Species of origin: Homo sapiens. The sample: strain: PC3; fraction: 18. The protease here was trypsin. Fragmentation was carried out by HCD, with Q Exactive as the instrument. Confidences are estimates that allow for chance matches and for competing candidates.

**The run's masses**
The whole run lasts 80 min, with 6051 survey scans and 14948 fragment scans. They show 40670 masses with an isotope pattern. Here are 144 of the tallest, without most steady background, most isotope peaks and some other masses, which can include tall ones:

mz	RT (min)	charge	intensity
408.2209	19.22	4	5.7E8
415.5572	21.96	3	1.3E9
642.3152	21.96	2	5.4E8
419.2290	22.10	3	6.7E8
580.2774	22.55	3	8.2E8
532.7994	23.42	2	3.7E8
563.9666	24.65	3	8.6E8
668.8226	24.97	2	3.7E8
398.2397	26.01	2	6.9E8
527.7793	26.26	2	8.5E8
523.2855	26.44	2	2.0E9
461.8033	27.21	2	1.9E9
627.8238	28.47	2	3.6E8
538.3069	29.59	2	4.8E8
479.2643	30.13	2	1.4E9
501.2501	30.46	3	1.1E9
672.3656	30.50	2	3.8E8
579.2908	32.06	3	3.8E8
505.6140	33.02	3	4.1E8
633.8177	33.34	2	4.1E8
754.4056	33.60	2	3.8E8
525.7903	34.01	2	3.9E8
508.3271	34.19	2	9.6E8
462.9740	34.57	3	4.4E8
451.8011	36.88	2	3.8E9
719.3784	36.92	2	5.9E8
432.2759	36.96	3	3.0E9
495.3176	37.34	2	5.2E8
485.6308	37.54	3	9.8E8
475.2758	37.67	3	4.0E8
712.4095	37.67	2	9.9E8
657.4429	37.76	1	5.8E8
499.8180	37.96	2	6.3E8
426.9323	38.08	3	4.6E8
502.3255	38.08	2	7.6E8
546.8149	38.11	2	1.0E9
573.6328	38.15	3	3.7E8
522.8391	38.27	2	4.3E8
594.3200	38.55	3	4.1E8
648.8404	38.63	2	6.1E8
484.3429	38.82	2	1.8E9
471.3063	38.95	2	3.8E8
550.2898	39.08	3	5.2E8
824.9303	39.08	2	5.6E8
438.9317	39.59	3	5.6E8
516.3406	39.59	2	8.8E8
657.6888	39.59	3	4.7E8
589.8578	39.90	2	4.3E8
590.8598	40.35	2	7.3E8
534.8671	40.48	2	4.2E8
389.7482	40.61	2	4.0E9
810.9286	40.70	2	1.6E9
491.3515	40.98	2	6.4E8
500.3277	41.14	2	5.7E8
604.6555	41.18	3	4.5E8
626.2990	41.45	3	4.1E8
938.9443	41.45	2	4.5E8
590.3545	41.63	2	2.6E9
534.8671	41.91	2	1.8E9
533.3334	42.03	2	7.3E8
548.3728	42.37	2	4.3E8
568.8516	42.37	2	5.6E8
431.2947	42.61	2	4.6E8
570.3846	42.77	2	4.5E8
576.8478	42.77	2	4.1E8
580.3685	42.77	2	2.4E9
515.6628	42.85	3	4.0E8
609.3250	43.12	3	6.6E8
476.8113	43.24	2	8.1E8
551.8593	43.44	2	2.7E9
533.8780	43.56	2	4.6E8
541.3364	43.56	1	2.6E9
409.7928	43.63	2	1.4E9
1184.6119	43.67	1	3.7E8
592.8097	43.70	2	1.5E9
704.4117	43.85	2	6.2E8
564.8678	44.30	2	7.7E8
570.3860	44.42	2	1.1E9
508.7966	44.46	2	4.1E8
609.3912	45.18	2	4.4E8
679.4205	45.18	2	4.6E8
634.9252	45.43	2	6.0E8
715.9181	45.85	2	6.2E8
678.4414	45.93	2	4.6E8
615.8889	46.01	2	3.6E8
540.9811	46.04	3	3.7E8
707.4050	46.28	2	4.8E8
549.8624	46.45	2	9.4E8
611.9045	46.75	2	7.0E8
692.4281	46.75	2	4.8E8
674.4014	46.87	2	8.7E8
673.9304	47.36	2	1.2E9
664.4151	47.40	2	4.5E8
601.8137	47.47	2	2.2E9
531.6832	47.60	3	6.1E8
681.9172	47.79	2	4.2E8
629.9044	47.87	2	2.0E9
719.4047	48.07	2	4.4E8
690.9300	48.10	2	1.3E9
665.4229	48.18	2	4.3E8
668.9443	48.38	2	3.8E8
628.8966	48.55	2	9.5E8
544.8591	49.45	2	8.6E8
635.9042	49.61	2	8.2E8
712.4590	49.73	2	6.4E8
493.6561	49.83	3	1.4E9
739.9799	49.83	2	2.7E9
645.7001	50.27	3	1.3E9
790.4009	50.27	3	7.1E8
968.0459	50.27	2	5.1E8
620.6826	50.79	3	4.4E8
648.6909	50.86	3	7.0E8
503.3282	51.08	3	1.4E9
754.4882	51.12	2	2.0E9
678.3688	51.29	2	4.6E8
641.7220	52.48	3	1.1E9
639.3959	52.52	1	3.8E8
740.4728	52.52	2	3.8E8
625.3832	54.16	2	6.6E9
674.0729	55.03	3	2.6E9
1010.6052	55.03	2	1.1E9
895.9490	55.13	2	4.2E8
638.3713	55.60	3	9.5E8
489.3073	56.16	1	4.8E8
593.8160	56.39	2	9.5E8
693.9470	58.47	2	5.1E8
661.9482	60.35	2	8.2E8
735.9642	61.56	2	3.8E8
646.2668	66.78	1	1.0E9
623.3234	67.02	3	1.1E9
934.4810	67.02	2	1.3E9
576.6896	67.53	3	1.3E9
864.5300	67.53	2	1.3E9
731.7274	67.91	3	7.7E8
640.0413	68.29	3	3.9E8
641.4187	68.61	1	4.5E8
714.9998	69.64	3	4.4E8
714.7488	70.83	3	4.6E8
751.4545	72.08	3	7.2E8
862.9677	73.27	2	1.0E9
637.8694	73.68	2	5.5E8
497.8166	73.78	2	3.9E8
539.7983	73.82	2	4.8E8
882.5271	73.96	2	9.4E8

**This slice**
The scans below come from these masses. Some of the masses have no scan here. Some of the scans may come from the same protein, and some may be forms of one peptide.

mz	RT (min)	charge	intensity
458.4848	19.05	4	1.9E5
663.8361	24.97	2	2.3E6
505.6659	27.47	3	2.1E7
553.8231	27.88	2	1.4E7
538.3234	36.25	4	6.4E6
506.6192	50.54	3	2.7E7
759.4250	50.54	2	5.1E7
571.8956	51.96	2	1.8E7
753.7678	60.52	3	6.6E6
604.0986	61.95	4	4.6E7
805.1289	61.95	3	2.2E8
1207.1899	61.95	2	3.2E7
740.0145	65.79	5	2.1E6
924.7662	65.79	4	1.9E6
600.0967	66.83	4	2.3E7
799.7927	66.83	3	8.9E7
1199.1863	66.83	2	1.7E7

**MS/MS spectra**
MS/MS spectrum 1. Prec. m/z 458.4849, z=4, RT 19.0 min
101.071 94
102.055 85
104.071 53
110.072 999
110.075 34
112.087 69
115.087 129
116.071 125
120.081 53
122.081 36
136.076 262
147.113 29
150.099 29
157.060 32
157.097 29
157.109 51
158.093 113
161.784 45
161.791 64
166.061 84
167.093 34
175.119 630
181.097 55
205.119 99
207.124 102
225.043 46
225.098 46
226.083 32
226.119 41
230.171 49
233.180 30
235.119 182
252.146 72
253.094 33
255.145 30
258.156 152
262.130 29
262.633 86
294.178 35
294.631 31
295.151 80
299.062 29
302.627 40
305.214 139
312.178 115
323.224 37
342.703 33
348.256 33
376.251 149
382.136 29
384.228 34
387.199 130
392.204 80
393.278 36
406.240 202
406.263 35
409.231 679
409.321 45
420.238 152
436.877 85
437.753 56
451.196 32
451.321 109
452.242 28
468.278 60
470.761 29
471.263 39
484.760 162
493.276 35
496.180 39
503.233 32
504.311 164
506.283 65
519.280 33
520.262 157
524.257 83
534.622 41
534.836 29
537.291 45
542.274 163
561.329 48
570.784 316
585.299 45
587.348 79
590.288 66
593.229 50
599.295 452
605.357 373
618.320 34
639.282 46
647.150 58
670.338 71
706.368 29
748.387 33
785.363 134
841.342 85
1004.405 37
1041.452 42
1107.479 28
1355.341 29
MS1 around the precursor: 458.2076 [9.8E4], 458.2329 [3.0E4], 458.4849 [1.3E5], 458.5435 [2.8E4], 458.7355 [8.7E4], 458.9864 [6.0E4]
Peaks accounted for:
- y1, 175.119
- y2, 312.178
- y3, 409.231
- y3^2, 205.119
- y4, 537.291
- y7, 748.387
- b1, 376.251
- b2, 504.311
- b3, 605.357
- b5^2, 420.238
- b6^2, 484.760
- b7^2, 542.274
- b8^2, 570.784
- b9^2, 599.295
- y1-H2O, 157.109
- y1-NH3, 158.093
- y2-NH3, 295.151
- y3-NH3, 392.204
- y4-H2O, 519.280
- y4-NH3, 520.262
- b3-H2O, 587.348
- b9-H2O^2, 590.288
- a1, 348.256
- PH-CO internal, 207.124
- PQ internal, 226.119
- PH internal, 235.119
- HED internal, 382.136
- PHEDGG internal, 593.229
- imm. Q, 101.071
- imm. E, 102.055
- imm. H, 110.072
- imm. R-NH3, 112.087
- intact tag, 305.214
Match: [TMTpro]-AQTPHEDGGPQPHR
ID confidence: 0.99
Source protein: E3 ubiquitin-protein ligase TRIM56 (TRIM56, Q9BRZ2)

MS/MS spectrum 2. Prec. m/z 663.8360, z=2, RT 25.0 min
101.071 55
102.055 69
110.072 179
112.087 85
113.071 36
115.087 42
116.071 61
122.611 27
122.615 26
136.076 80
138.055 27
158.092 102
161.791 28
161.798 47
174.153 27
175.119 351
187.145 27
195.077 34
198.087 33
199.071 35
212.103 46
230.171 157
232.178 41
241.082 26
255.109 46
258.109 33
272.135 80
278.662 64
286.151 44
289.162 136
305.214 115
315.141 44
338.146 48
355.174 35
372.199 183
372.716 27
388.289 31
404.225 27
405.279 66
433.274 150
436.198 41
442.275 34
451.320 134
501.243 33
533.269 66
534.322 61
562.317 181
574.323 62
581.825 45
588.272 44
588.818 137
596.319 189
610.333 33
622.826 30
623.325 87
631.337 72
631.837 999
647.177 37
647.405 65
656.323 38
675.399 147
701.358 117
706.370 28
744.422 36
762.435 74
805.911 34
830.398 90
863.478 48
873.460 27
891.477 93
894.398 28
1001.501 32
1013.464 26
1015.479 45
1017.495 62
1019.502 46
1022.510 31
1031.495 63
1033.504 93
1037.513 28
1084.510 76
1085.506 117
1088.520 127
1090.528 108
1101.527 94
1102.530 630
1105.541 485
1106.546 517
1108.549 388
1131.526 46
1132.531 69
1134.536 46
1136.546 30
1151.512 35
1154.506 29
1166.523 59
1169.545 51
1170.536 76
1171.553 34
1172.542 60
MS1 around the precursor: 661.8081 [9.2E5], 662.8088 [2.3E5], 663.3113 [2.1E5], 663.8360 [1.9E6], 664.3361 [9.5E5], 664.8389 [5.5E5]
Peaks accounted for:
- y1, 175.119
- y2, 289.162
- y3, 436.198
- y7, 894.398
- b1, 433.274
- b2, 562.317
- b3, 675.399
- b4, 762.435
- b5, 891.477
- y1-NH3, 158.092
- y2-NH3, 272.135
- y3-CH4SO, 372.199
- y4-CH4SO, 501.243
- y5-CH4SO, 588.272
- y6-CH4SO, 701.358
- y7-CH4SO, 830.398
- b4-H2O, 744.422
- b5-H2O, 873.460
- b7-H2O, 1134.536
- a1, 405.279
- a2, 534.322
- a3, 647.405
- a5, 863.478
- precursor-CH4SO^2, 631.837
- imm. Q, 101.071
- imm. E, 102.055
- imm. R-NH3, 112.087
- intact tag, 305.214
Match: [TMTpro]-QEISEM[Oxidation]NR
ID confidence: 0.99
Source protein: Keratin, type II cytoskeletal 75 (KRT75, O95678) (or a close relative), a common contaminant

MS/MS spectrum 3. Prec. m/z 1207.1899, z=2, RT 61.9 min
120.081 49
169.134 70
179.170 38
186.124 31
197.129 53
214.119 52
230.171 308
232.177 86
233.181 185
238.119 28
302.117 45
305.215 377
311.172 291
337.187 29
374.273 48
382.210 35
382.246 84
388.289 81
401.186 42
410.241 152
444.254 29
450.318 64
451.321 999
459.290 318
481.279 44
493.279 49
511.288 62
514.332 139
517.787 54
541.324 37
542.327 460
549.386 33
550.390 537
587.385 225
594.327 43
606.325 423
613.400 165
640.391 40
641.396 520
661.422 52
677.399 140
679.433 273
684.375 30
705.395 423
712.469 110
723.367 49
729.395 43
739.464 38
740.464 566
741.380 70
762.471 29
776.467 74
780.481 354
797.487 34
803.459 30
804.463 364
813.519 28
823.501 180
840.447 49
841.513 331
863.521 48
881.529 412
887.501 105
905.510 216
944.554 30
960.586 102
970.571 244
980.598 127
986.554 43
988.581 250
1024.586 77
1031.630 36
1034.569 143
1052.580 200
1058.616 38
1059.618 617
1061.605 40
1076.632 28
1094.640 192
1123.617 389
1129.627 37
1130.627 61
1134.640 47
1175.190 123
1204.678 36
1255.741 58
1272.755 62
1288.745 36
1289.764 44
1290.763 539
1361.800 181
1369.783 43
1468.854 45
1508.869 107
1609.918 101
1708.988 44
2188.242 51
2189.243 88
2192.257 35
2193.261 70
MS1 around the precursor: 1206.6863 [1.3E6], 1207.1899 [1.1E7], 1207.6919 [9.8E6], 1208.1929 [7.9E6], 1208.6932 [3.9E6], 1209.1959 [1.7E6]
Peaks accounted for:
- y1, 451.321
- y2, 550.390
- y3, 679.433
- y4, 780.481
- y5, 881.529
- y6, 980.598
- y7, 1094.640
- y9, 1290.763
- y10, 1361.800
- y11, 1508.869
- y12, 1609.918
- y13, 1708.988
- b2, 459.290
- b3, 606.325
- b4, 705.395
- b5, 804.463
- b6, 905.510
- b7, 1052.580
- b8, 1123.617
- y3-H2O, 661.422
- y4-H2O, 762.471
- y5-H2O, 863.521
- y7-H2O, 1076.632
- y9-H2O, 1272.755
- b3-CH4SO, 542.327
- b4-CH4SO, 641.396
- b5-CH4SO, 740.464
- b6-CH4SO, 841.513
- b6-H2O, 887.501
- b7-CH4SO, 988.581
- b7-H2O, 1034.569
- b8-CH4SO, 1059.618
- b10-CH4SO, 1255.741
- b11-CH4SO, 1369.783
- b12-CH4SO, 1468.854
- a1, 374.273
- a4, 677.399
- a5, 776.467
- a7, 1024.586
- precursor-CH4SO^2, 1175.190
- PV-CO internal, 169.134
- VN-CO internal, 186.124
- PV internal, 197.129
- VN internal, 214.119
- PVN internal, 311.172
- APVN internal, 382.210
- PVNV internal, 410.241
- PVNVT internal, 511.288
- imm. F, 120.081
- intact tag, 305.215
Match: [TMTpro]-PGM[Oxidation]VVTFAPVNVTTEVK[TMTpro]
ID confidence: 0.98
Source protein: Elongation factor 1-alpha 1 (EEF1A1, P68104) (or a close relative)

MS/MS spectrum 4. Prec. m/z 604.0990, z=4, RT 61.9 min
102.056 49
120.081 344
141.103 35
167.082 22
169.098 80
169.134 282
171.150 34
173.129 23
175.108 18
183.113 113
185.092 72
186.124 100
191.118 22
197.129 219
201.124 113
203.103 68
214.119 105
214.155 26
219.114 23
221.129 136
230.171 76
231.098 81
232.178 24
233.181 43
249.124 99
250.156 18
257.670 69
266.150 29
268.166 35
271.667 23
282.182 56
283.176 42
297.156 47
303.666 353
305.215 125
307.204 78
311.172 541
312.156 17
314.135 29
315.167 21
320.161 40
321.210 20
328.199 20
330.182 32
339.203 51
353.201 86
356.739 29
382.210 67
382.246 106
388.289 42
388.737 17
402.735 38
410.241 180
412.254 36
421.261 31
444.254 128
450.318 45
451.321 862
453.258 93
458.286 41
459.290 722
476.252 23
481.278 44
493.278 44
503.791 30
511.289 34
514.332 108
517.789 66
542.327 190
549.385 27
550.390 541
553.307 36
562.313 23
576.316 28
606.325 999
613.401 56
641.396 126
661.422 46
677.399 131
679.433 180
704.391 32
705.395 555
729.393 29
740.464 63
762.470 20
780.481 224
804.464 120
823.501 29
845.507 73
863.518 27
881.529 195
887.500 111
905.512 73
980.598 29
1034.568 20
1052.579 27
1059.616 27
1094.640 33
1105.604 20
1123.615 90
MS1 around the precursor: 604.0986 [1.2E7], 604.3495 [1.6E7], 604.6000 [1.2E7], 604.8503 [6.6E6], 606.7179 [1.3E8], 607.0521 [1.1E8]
Same neutral mass as scan 3, in a different charge state and at about the same time. The peaks in common include scan 3's b8, y1, y2, y3, y4, y5, y6 and y7.
Peaks accounted for:
- y1, 451.321
- y2, 550.390
- y3, 679.433
- y4, 780.481
- y5, 881.529
- y6, 980.598
- y7, 1094.640
- b2, 459.290
- b3, 606.325
- b4, 705.395
- b5, 804.464
- b6, 905.512
- b7, 1052.579
- b8, 1123.615
- y3-H2O, 661.422
- y4-H2O, 762.470
- y5-H2O, 863.518
- b3-CH4SO, 542.327
- b4-CH4SO, 641.396
- b5-CH4SO, 740.464
- b6-H2O, 887.500
- b7-H2O, 1034.568
- b8-CH4SO, 1059.616
- b8-H2O, 1105.604
- a4, 677.399
- AP-CO internal, 141.103
- AP internal, 169.098
- PV-CO internal, 169.134
- VT-CO internal, 173.129
- TT-CO internal, 175.108
- VT-H2O internal, 183.113
- TT-H2O internal, 185.092
- VN-CO internal, 186.124
- FA-CO internal, 191.118
- PV internal, 197.129
- VT internal, 201.124
- TT internal, 203.103
- VN internal, 214.119
- FA internal, 219.114
- TF-CO internal, 221.129
- TE internal, 231.098
- TF internal, 249.124
- APV internal, 268.166
- NVT-H2O internal, 297.156
- PVN internal, 311.172
- NVT internal, 315.167
- TFA internal, 320.161
- APVN internal, 382.210
- PVNV internal, 410.241
- PVNVT internal, 511.289
- imm. E, 102.056
- imm. F, 120.081
- intact tag, 305.215
Match: [TMTpro]-PGM[Oxidation]VVTFAPVNVTTEVK[TMTpro]
ID confidence: 0.95
Source protein: Elongation factor 1-alpha 1 (EEF1A1, P68104) (or a close relative)

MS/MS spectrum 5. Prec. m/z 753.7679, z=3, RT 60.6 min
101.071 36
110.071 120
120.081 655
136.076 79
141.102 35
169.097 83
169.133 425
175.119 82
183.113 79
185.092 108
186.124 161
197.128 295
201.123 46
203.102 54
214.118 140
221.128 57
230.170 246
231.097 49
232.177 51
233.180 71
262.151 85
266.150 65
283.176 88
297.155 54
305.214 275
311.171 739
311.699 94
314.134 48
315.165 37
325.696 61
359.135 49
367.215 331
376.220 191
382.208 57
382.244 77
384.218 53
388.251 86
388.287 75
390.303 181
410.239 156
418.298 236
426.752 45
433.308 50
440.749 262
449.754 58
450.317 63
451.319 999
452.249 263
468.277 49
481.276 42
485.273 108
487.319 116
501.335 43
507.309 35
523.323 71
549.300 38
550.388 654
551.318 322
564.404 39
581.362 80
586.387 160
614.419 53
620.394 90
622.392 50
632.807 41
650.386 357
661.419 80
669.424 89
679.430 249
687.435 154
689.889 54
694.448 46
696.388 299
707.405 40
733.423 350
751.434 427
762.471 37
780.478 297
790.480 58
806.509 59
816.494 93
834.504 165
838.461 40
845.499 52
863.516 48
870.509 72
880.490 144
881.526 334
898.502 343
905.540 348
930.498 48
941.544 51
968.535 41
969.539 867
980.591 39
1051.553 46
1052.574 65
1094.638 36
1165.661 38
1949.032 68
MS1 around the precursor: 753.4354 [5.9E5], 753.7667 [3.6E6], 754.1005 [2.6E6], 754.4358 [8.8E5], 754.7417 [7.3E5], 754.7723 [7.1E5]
Compared with scan 3, the neutral mass is about 154.08 Da lighter. Recurring here: scan 3's y1, y2, y3, y4, y5, y6 and y7. Moved by the same mass: that scan's b3 to 452.249 (b1 here), b4 to 551.318 (b2 here), b5 to 650.386 (b3 here), b6 to 751.434 (b4 here), b7 to 898.502 (b5 here).
Peaks accounted for:
- y1, 451.319
- y2, 550.388
- y3, 679.430
- y4, 780.478
- y5, 881.526
- y6, 980.591
- y7, 1094.638
- b1, 452.249
- b2, 551.318
- b3, 650.386
- b4, 751.434
- b5, 898.502
- b6, 969.539
- b8, 1165.661
- y1-H2O, 433.308
- y3-H2O, 661.419
- y4-H2O, 762.471
- y5-H2O, 863.516
- b2-CH4SO, 487.319
- b3-CH4SO, 586.387
- b4-CH4SO, 687.435
- b4-H2O, 733.423
- b5-CH4SO, 834.504
- b5-H2O, 880.490
- b6-CH4SO, 905.540
- a2, 523.323
- a3, 622.392
- a5, 870.509
- a6, 941.544
- AP-CO internal, 141.102
- AP internal, 169.097
- PV-CO internal, 169.133
- VT-H2O internal, 183.113
- TT-H2O internal, 185.092
- VN-CO internal, 186.124
- PV internal, 197.128
- VT internal, 201.123
- TT internal, 203.102
- VN internal, 214.118
- TE internal, 231.097
- NVT-H2O internal, 297.155
- PVN internal, 311.171
- NVT internal, 315.165
- APVN internal, 382.208
- PVNV internal, 410.239
- imm. F, 120.081
- intact tag, 305.214
Match: [TMTpro]-M[Oxidation]VVTFAPVNVTTEVK[TMTpro]
ID confidence: 0.99
Source protein: Elongation factor 1-alpha 1 (EEF1A1, P68104) (or a close relative)

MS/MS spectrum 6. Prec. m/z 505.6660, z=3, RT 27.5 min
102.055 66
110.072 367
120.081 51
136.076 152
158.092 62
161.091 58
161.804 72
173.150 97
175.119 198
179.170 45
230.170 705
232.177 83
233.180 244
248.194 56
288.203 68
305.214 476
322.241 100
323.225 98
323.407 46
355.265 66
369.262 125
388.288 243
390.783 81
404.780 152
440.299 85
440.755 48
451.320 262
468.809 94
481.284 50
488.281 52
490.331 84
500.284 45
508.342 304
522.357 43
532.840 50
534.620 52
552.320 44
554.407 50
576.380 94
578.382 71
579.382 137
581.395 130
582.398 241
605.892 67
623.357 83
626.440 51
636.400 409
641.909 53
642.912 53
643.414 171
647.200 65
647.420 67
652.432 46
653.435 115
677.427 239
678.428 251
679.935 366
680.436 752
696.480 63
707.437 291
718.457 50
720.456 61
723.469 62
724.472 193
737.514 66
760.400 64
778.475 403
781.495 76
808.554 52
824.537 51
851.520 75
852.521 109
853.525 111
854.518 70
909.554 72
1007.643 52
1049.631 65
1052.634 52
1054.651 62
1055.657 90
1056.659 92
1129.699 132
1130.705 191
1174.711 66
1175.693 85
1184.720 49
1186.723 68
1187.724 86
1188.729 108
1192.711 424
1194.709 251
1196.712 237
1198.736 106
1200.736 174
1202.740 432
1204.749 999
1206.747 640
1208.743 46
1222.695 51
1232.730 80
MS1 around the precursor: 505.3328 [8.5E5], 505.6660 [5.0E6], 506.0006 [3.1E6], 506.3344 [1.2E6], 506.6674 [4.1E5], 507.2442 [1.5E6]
Peaks accounted for:
- y1, 451.320
- y2, 508.342
- y3, 579.382
- y4, 636.400
- y5, 707.437
- y6, 778.475
- b1, 737.514
- b1^2, 369.262
- b2, 808.554
- b2^2, 404.780
- b3^2, 440.299
- b4^2, 468.809
- b5, 1007.643
- b6^2, 532.840
- y2-H2O, 490.331
- intact tag, 305.214
Match: [TMTpro]-K[TMTpro]AAGAGK[TMTpro]
ID confidence: 0.99
Source protein: Elongation factor 1-alpha 1 (EEF1A1, P68104) (or a close relative)

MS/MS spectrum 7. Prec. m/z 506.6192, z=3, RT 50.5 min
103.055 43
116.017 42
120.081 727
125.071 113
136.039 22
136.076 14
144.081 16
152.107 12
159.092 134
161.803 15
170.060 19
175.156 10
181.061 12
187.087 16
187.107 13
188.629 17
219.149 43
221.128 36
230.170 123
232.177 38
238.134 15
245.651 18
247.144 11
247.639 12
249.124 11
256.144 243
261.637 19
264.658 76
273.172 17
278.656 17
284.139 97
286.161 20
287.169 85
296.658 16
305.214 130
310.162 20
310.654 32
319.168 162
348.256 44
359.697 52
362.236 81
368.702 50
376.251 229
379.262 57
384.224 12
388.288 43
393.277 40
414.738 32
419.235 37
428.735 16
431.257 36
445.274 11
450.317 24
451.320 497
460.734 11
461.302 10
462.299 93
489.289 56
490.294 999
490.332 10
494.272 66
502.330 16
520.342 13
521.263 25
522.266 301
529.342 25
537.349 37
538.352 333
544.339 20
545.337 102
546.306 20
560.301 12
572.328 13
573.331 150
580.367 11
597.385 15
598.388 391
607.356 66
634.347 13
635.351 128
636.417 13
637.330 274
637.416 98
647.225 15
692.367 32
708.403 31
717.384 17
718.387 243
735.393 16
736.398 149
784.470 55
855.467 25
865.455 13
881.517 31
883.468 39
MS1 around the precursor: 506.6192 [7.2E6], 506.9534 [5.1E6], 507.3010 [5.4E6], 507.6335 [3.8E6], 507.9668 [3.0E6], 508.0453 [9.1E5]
Peaks accounted for:
- y1, 451.320
- y2, 598.388
- y3, 784.470
- y4, 881.517
- b1, 376.251
- b2, 490.294
- b3, 637.330
- y3-NH3^2, 384.224
- b3-CH4SO, 573.331
- a1, 348.256
- a2, 462.299
- PW-CO internal, 256.144
- PW internal, 284.139
- imm. F, 120.081
- imm. W, 159.092
- intact tag, 305.214
Match: [TMTpro]-ANM[Oxidation]PWFK[TMTpro]
ID confidence: 0.99
Source protein: Elongation factor 1-alpha 1 (EEF1A1, P68104) (or a close relative)

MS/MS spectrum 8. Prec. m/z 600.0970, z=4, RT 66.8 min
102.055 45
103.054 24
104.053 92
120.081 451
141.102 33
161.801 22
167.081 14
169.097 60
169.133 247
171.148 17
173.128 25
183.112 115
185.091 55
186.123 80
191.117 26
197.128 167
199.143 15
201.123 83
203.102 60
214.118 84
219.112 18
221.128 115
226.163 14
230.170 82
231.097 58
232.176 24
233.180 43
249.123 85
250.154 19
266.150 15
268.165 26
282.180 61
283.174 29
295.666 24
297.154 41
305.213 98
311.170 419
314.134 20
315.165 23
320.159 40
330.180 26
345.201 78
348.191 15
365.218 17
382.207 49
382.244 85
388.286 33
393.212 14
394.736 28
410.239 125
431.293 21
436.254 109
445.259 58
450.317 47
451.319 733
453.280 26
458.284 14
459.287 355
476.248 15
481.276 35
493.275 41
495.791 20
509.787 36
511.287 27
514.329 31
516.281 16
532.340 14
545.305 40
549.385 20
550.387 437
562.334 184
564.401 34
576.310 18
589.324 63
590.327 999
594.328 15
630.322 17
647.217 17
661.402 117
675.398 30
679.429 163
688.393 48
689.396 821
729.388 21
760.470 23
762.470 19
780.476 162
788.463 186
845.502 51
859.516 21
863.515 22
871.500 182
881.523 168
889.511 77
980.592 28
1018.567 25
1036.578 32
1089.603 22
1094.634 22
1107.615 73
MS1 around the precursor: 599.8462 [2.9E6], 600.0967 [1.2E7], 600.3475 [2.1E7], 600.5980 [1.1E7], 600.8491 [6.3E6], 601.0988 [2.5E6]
Compared with scan 3, this peptide measures about 16.01 Da lighter. The peaks in common include that scan's b2, y1, y2, y3, y4, y5, y6 and y7. Shifted by that mass: that scan's b3 to 590.327, b4 to 689.396, b5 to 788.463, b6 to 889.511, b7 to 1036.578.
Peaks accounted for:
- y1, 451.319
- y1^2, 226.163
- y2, 550.387
- y3, 679.429
- y4, 780.476
- y5, 881.523
- y6, 980.592
- y7, 1094.634
- b2, 459.287
- b3, 590.327
- b4, 689.396
- b5, 788.463
- b6, 889.511
- b7, 1036.578
- b8, 1107.615
- y4-H2O, 762.470
- y5-H2O, 863.515
- b6-H2O, 871.500
- b7-H2O, 1018.567
- b8-H2O, 1089.603
- a2, 431.293
- a3, 562.334
- a4, 661.402
- a5, 760.470
- AP-CO internal, 141.102
- AP internal, 169.097
- PV-CO internal, 169.133
- VV-CO internal, 171.148
- VT-CO internal, 173.128
- VT-H2O internal, 183.112
- TT-H2O internal, 185.091
- VN-CO internal, 186.123
- FA-CO internal, 191.117
- PV internal, 197.128
- VV internal, 199.143
- VT internal, 201.123
- TT internal, 203.102
- VN internal, 214.118
- FA internal, 219.112
- TF-CO internal, 221.128
- TE internal, 231.097
- TF internal, 249.123
- APV internal, 268.165
- NVT-H2O internal, 297.154
- PVN internal, 311.170
- NVT internal, 315.165
- TFA internal, 320.159
- VTF-H2O internal, 330.180
- VTF internal, 348.191
- APVN internal, 382.207
- PVNV internal, 410.239
- PVNVT internal, 511.287
- imm. E, 102.055
- imm. M, 104.053
- imm. F, 120.081
- intact tag, 305.213
Match: [TMTpro]-PGMVVTFAPVNVTTEVK[TMTpro]
ID confidence: 0.99
Source protein: Elongation factor 1-alpha 1 (EEF1A1, P68104) (or a close relative)

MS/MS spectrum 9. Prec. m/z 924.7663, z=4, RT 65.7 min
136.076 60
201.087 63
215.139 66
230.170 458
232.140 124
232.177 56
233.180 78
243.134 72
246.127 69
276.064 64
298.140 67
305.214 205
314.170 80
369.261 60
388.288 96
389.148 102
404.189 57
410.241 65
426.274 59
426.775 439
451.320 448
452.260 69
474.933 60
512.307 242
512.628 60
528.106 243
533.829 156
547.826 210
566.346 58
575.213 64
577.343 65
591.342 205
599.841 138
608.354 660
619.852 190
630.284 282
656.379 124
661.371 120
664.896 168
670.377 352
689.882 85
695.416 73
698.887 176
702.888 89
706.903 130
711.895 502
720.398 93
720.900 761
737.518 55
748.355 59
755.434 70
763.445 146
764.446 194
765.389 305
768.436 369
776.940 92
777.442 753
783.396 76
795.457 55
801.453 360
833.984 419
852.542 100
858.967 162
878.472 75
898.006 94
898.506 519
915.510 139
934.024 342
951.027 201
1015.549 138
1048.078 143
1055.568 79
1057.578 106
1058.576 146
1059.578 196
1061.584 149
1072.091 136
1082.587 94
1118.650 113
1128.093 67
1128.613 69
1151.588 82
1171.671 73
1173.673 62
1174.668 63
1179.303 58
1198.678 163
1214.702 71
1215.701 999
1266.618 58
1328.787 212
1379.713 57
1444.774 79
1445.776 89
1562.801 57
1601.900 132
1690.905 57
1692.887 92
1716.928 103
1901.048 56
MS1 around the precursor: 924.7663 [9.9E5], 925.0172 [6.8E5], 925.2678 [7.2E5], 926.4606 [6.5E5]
Peaks accounted for:
- y1, 451.320
- y2, 566.346
- y4, 764.446
- y7, 1118.650
- y8, 1215.701
- y8^2, 608.354
- y9, 1328.787
- y9^2, 664.896
- y11, 1601.900
- y11^2, 801.453
- y12, 1716.928
- y12^2, 858.967
- y13^2, 915.510
- y14, 1901.048
- y14^2, 951.027
- y15^2, 1015.549
- y16^2, 1072.091
- b1, 737.518
- b1^2, 369.261
- b2, 852.542
- b2^2, 426.775
- b4^2, 512.307
- b5^2, 547.826
- b6^2, 591.342
- b7^2, 619.852
- b8^2, 670.377
- b9^2, 720.900
- b10^2, 777.442
- b11^2, 833.984
- b12^2, 898.506
- b13^2, 934.024
- b15^2, 1048.078
- b16^2, 1128.093
- b25^3, 1082.587
- y5-NH3^2, 452.260
- y8-NH3, 1198.678
- y8-NH3^2, 599.841
- y9-NH3^2, 656.379
- b8-H2O^2, 661.371
- b9-H2O^2, 711.895
- b10-H2O^2, 768.436
- EA internal, 201.087
- TL internal, 215.139
- LE internal, 243.134
- DC[Carbamidomethyl] internal, 276.064
- LEA internal, 314.170
- LDC[Carbamidomethyl] internal, 389.148
- intact tag, 305.214
Match: [TMTpro]-K[TMTpro]DGNASGTTLLEALDC[Carbamidomethyl]ILPPTRPTDK[TMTpro]
ID confidence: 0.99
Source protein: Elongation factor 1-alpha 1 (EEF1A1, P68104) (or a close relative)

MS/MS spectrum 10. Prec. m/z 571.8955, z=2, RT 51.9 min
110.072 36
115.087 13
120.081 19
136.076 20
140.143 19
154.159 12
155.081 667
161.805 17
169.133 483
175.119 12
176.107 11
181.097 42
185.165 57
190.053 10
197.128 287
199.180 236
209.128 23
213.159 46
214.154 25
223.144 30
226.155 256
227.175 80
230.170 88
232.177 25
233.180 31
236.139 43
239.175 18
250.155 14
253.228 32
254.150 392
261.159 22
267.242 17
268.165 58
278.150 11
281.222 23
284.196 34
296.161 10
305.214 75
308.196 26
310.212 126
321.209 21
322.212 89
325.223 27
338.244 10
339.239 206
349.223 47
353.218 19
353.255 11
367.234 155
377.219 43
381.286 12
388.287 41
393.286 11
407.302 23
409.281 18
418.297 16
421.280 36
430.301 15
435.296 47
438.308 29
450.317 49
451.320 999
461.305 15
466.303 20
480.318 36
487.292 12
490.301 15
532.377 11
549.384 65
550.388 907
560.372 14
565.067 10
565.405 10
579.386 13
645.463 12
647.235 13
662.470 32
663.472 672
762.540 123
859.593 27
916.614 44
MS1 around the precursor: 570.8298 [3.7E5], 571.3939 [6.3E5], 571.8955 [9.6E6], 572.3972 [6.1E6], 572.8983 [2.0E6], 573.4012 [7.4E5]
Peaks accounted for:
- y1, 451.320
- y2, 550.388
- y3, 663.472
- y4, 762.540
- y5, 859.593
- y5^2, 430.301
- y6, 916.614
- b2, 227.175
- b3, 284.196
- b5, 480.318
- y2-H2O, 532.377
- y3-H2O, 645.463
- a2, 199.180
- GP internal, 155.081
- PV-CO internal, 169.133
- VL-CO internal, 185.165
- PV internal, 197.128
- VL internal, 213.159
- GPV internal, 254.150
- LGP internal, 268.165
- PVL internal, 310.212
- LGPV internal, 367.234
- PVLV internal, 409.281
- intact tag, 305.214
Match: LLGPVLVK[TMTpro]
ID confidence: 0.99
Source protein: Prefoldin subunit 6 (PFDN6, O15212)

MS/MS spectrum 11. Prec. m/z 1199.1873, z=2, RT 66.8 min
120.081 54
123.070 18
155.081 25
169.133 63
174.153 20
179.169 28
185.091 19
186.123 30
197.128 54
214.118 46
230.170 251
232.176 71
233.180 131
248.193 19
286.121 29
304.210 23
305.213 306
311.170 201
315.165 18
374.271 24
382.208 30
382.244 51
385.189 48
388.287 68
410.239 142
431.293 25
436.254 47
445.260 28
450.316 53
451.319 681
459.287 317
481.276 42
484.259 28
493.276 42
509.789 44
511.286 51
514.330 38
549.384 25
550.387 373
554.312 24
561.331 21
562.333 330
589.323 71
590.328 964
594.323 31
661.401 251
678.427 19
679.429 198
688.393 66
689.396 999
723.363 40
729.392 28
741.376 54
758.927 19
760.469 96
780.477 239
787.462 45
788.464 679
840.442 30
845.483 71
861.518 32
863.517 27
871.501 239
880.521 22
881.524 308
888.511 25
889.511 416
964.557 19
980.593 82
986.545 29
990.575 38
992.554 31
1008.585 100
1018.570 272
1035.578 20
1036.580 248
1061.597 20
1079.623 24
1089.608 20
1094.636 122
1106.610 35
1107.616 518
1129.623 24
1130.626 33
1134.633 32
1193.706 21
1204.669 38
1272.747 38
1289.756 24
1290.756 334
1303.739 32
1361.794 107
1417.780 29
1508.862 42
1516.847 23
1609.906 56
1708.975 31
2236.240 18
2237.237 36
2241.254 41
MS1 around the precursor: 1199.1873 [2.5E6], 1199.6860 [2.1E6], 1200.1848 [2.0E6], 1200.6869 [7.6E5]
Same neutral mass as scan 8, in a different charge state and at about the same time. Recurring here: scan 8's b8, y1, y2, y3, y4, y5, y6 and y7.
Peaks accounted for:
- y1, 451.319
- y2, 550.387
- y3, 679.429
- y4, 780.477
- y5, 881.524
- y6, 980.593
- y7, 1094.636
- y8, 1193.706
- y9, 1290.756
- y10, 1361.794
- y11, 1508.862
- y12, 1609.906
- y13, 1708.975
- b2, 459.287
- b3, 590.328
- b4, 689.396
- b5, 788.464
- b6, 889.511
- b7, 1036.580
- b8, 1107.616
- b9, 1204.669
- b10, 1303.739
- b11, 1417.780
- b12, 1516.847
- y5-H2O, 863.517
- y9-H2O, 1272.747
- b6-H2O, 871.501
- b7-H2O, 1018.570
- b8-H2O, 1089.608
- a1, 374.271
- a2, 431.293
- a3, 562.333
- a4, 661.401
- a5, 760.469
- a6, 861.518
- a7, 1008.585
- a8, 1079.623
- PV-CO internal, 169.133
- VN-CO internal, 186.123
- PV internal, 197.128
- VN internal, 214.118
- PVN internal, 311.170
- NVT internal, 315.165
- APVN internal, 382.208
- PVNV internal, 410.239
- PVNVT internal, 511.286
- imm. F, 120.081
- intact tag, 305.213
Match: [TMTpro]-PGMVVTFAPVNVTTEVK[TMTpro]
ID confidence: 0.99
Source protein: Elongation factor 1-alpha 1 (EEF1A1, P68104) (or a close relative)

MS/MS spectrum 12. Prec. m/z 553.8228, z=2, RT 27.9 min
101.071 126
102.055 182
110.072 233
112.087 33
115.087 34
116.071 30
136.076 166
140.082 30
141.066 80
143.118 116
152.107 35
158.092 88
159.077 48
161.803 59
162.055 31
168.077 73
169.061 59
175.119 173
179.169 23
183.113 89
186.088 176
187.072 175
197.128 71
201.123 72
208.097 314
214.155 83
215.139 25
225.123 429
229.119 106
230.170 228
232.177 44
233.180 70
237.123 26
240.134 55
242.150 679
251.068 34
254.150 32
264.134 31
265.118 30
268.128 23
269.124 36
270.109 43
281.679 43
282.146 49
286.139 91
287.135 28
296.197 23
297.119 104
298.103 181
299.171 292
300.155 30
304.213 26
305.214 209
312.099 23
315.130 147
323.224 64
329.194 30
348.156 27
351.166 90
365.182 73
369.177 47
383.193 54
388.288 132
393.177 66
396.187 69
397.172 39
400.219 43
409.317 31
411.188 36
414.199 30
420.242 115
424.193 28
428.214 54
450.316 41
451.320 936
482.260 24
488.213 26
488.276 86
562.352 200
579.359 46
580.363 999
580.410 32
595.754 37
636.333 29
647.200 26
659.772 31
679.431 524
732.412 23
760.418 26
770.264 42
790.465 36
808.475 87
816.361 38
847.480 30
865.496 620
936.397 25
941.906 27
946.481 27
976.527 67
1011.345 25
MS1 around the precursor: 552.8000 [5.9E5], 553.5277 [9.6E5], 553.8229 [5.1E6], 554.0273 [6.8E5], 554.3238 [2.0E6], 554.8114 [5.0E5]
Peaks accounted for:
- y1, 451.320
- y2, 580.363
- y3, 679.431
- y4, 808.475
- y5, 865.496
- b2, 242.150
- b3, 299.171
- b4, 428.214
- y2-H2O, 562.352
- y4-H2O, 790.465
- y5-H2O, 847.480
- y6-NH3, 976.527
- y6-H2O^2, 488.276
- b2-NH3, 225.123
- b3-NH3, 282.146
- b4-NH3, 411.188
- a2, 214.155
- a4, 400.219
- QG-CO internal, 158.092
- GE-CO internal, 159.077
- GE-H2O internal, 169.061
- QG internal, 186.088
- GE internal, 187.072
- EV-CO internal, 201.123
- EV internal, 229.119
- GEV-H2O internal, 268.128
- GEV internal, 286.139
- QGE-H2O internal, 297.119
- QGE internal, 315.130
- QGEV internal, 414.199
- imm. Q, 101.071
- imm. E, 102.055
- intact tag, 305.214
Match: LQGEVEK[TMTpro]
ID confidence: 0.98
Source protein: Prefoldin subunit 6 (PFDN6, O15212)

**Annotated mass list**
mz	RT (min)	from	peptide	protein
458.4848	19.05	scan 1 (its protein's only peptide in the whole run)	[TMTpro]-AQTPHEDGGPQPHR	TRIM56 (rests on one peptide)
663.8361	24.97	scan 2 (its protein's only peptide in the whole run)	[TMTpro]-QEISEM[Oxidation]NR	KRT75 (or a close relative), a contaminant (rests on one peptide)
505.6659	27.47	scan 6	[TMTpro]-K[TMTpro]AAGAGK[TMTpro]	EEF1A1 (or a close relative)
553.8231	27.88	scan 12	LQGEVEK[TMTpro]	PFDN6
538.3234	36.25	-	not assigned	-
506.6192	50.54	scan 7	[TMTpro]-ANM[Oxidation]PWFK[TMTpro]	EEF1A1 (or a close relative)
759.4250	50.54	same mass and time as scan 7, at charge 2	[TMTpro]-ANM[Oxidation]PWFK[TMTpro]	EEF1A1 (or a close relative)
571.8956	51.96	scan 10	LLGPVLVK[TMTpro]	PFDN6
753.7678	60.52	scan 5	[TMTpro]-M[Oxidation]VVTFAPVNVTTEVK[TMTpro]	EEF1A1 (or a close relative)
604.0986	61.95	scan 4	[TMTpro]-PGM[Oxidation]VVTFAPVNVTTEVK[TMTpro]	EEF1A1 (or a close relative)
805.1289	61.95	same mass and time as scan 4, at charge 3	[TMTpro]-PGM[Oxidation]VVTFAPVNVTTEVK[TMTpro]	EEF1A1 (or a close relative)
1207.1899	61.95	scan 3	[TMTpro]-PGM[Oxidation]VVTFAPVNVTTEVK[TMTpro]	EEF1A1 (or a close relative)
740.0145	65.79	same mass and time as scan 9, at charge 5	[TMTpro]-K[TMTpro]DGNASGTTLLEALDC[Carbamidomethyl]ILPPTRPTDK[TMTpro]	EEF1A1 (or a close relative)
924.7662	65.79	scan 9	[TMTpro]-K[TMTpro]DGNASGTTLLEALDC[Carbamidomethyl]ILPPTRPTDK[TMTpro]	EEF1A1 (or a close relative)
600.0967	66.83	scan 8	[TMTpro]-PGMVVTFAPVNVTTEVK[TMTpro]	EEF1A1 (or a close relative)
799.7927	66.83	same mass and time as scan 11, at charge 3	[TMTpro]-PGMVVTFAPVNVTTEVK[TMTpro]	EEF1A1 (or a close relative)
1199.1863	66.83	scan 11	[TMTpro]-PGMVVTFAPVNVTTEVK[TMTpro]	EEF1A1 (or a close relative)

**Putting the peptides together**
- Scans 3, 4, 5, 6, 7, 8, 9 and 11: 5 peptides of Elongation factor 1-alpha 1 (EEF1A1, P68104). These scans cover residues 206-212, 219-244, 274-290 and 444-450 of its 462 residues. Each could also come from a close relative.
- Scans 10 and 12: 2 peptides of Prefoldin subunit 6 (PFDN6, O15212). These scans cover residues 9-15 and 59-66 of its 129 residues.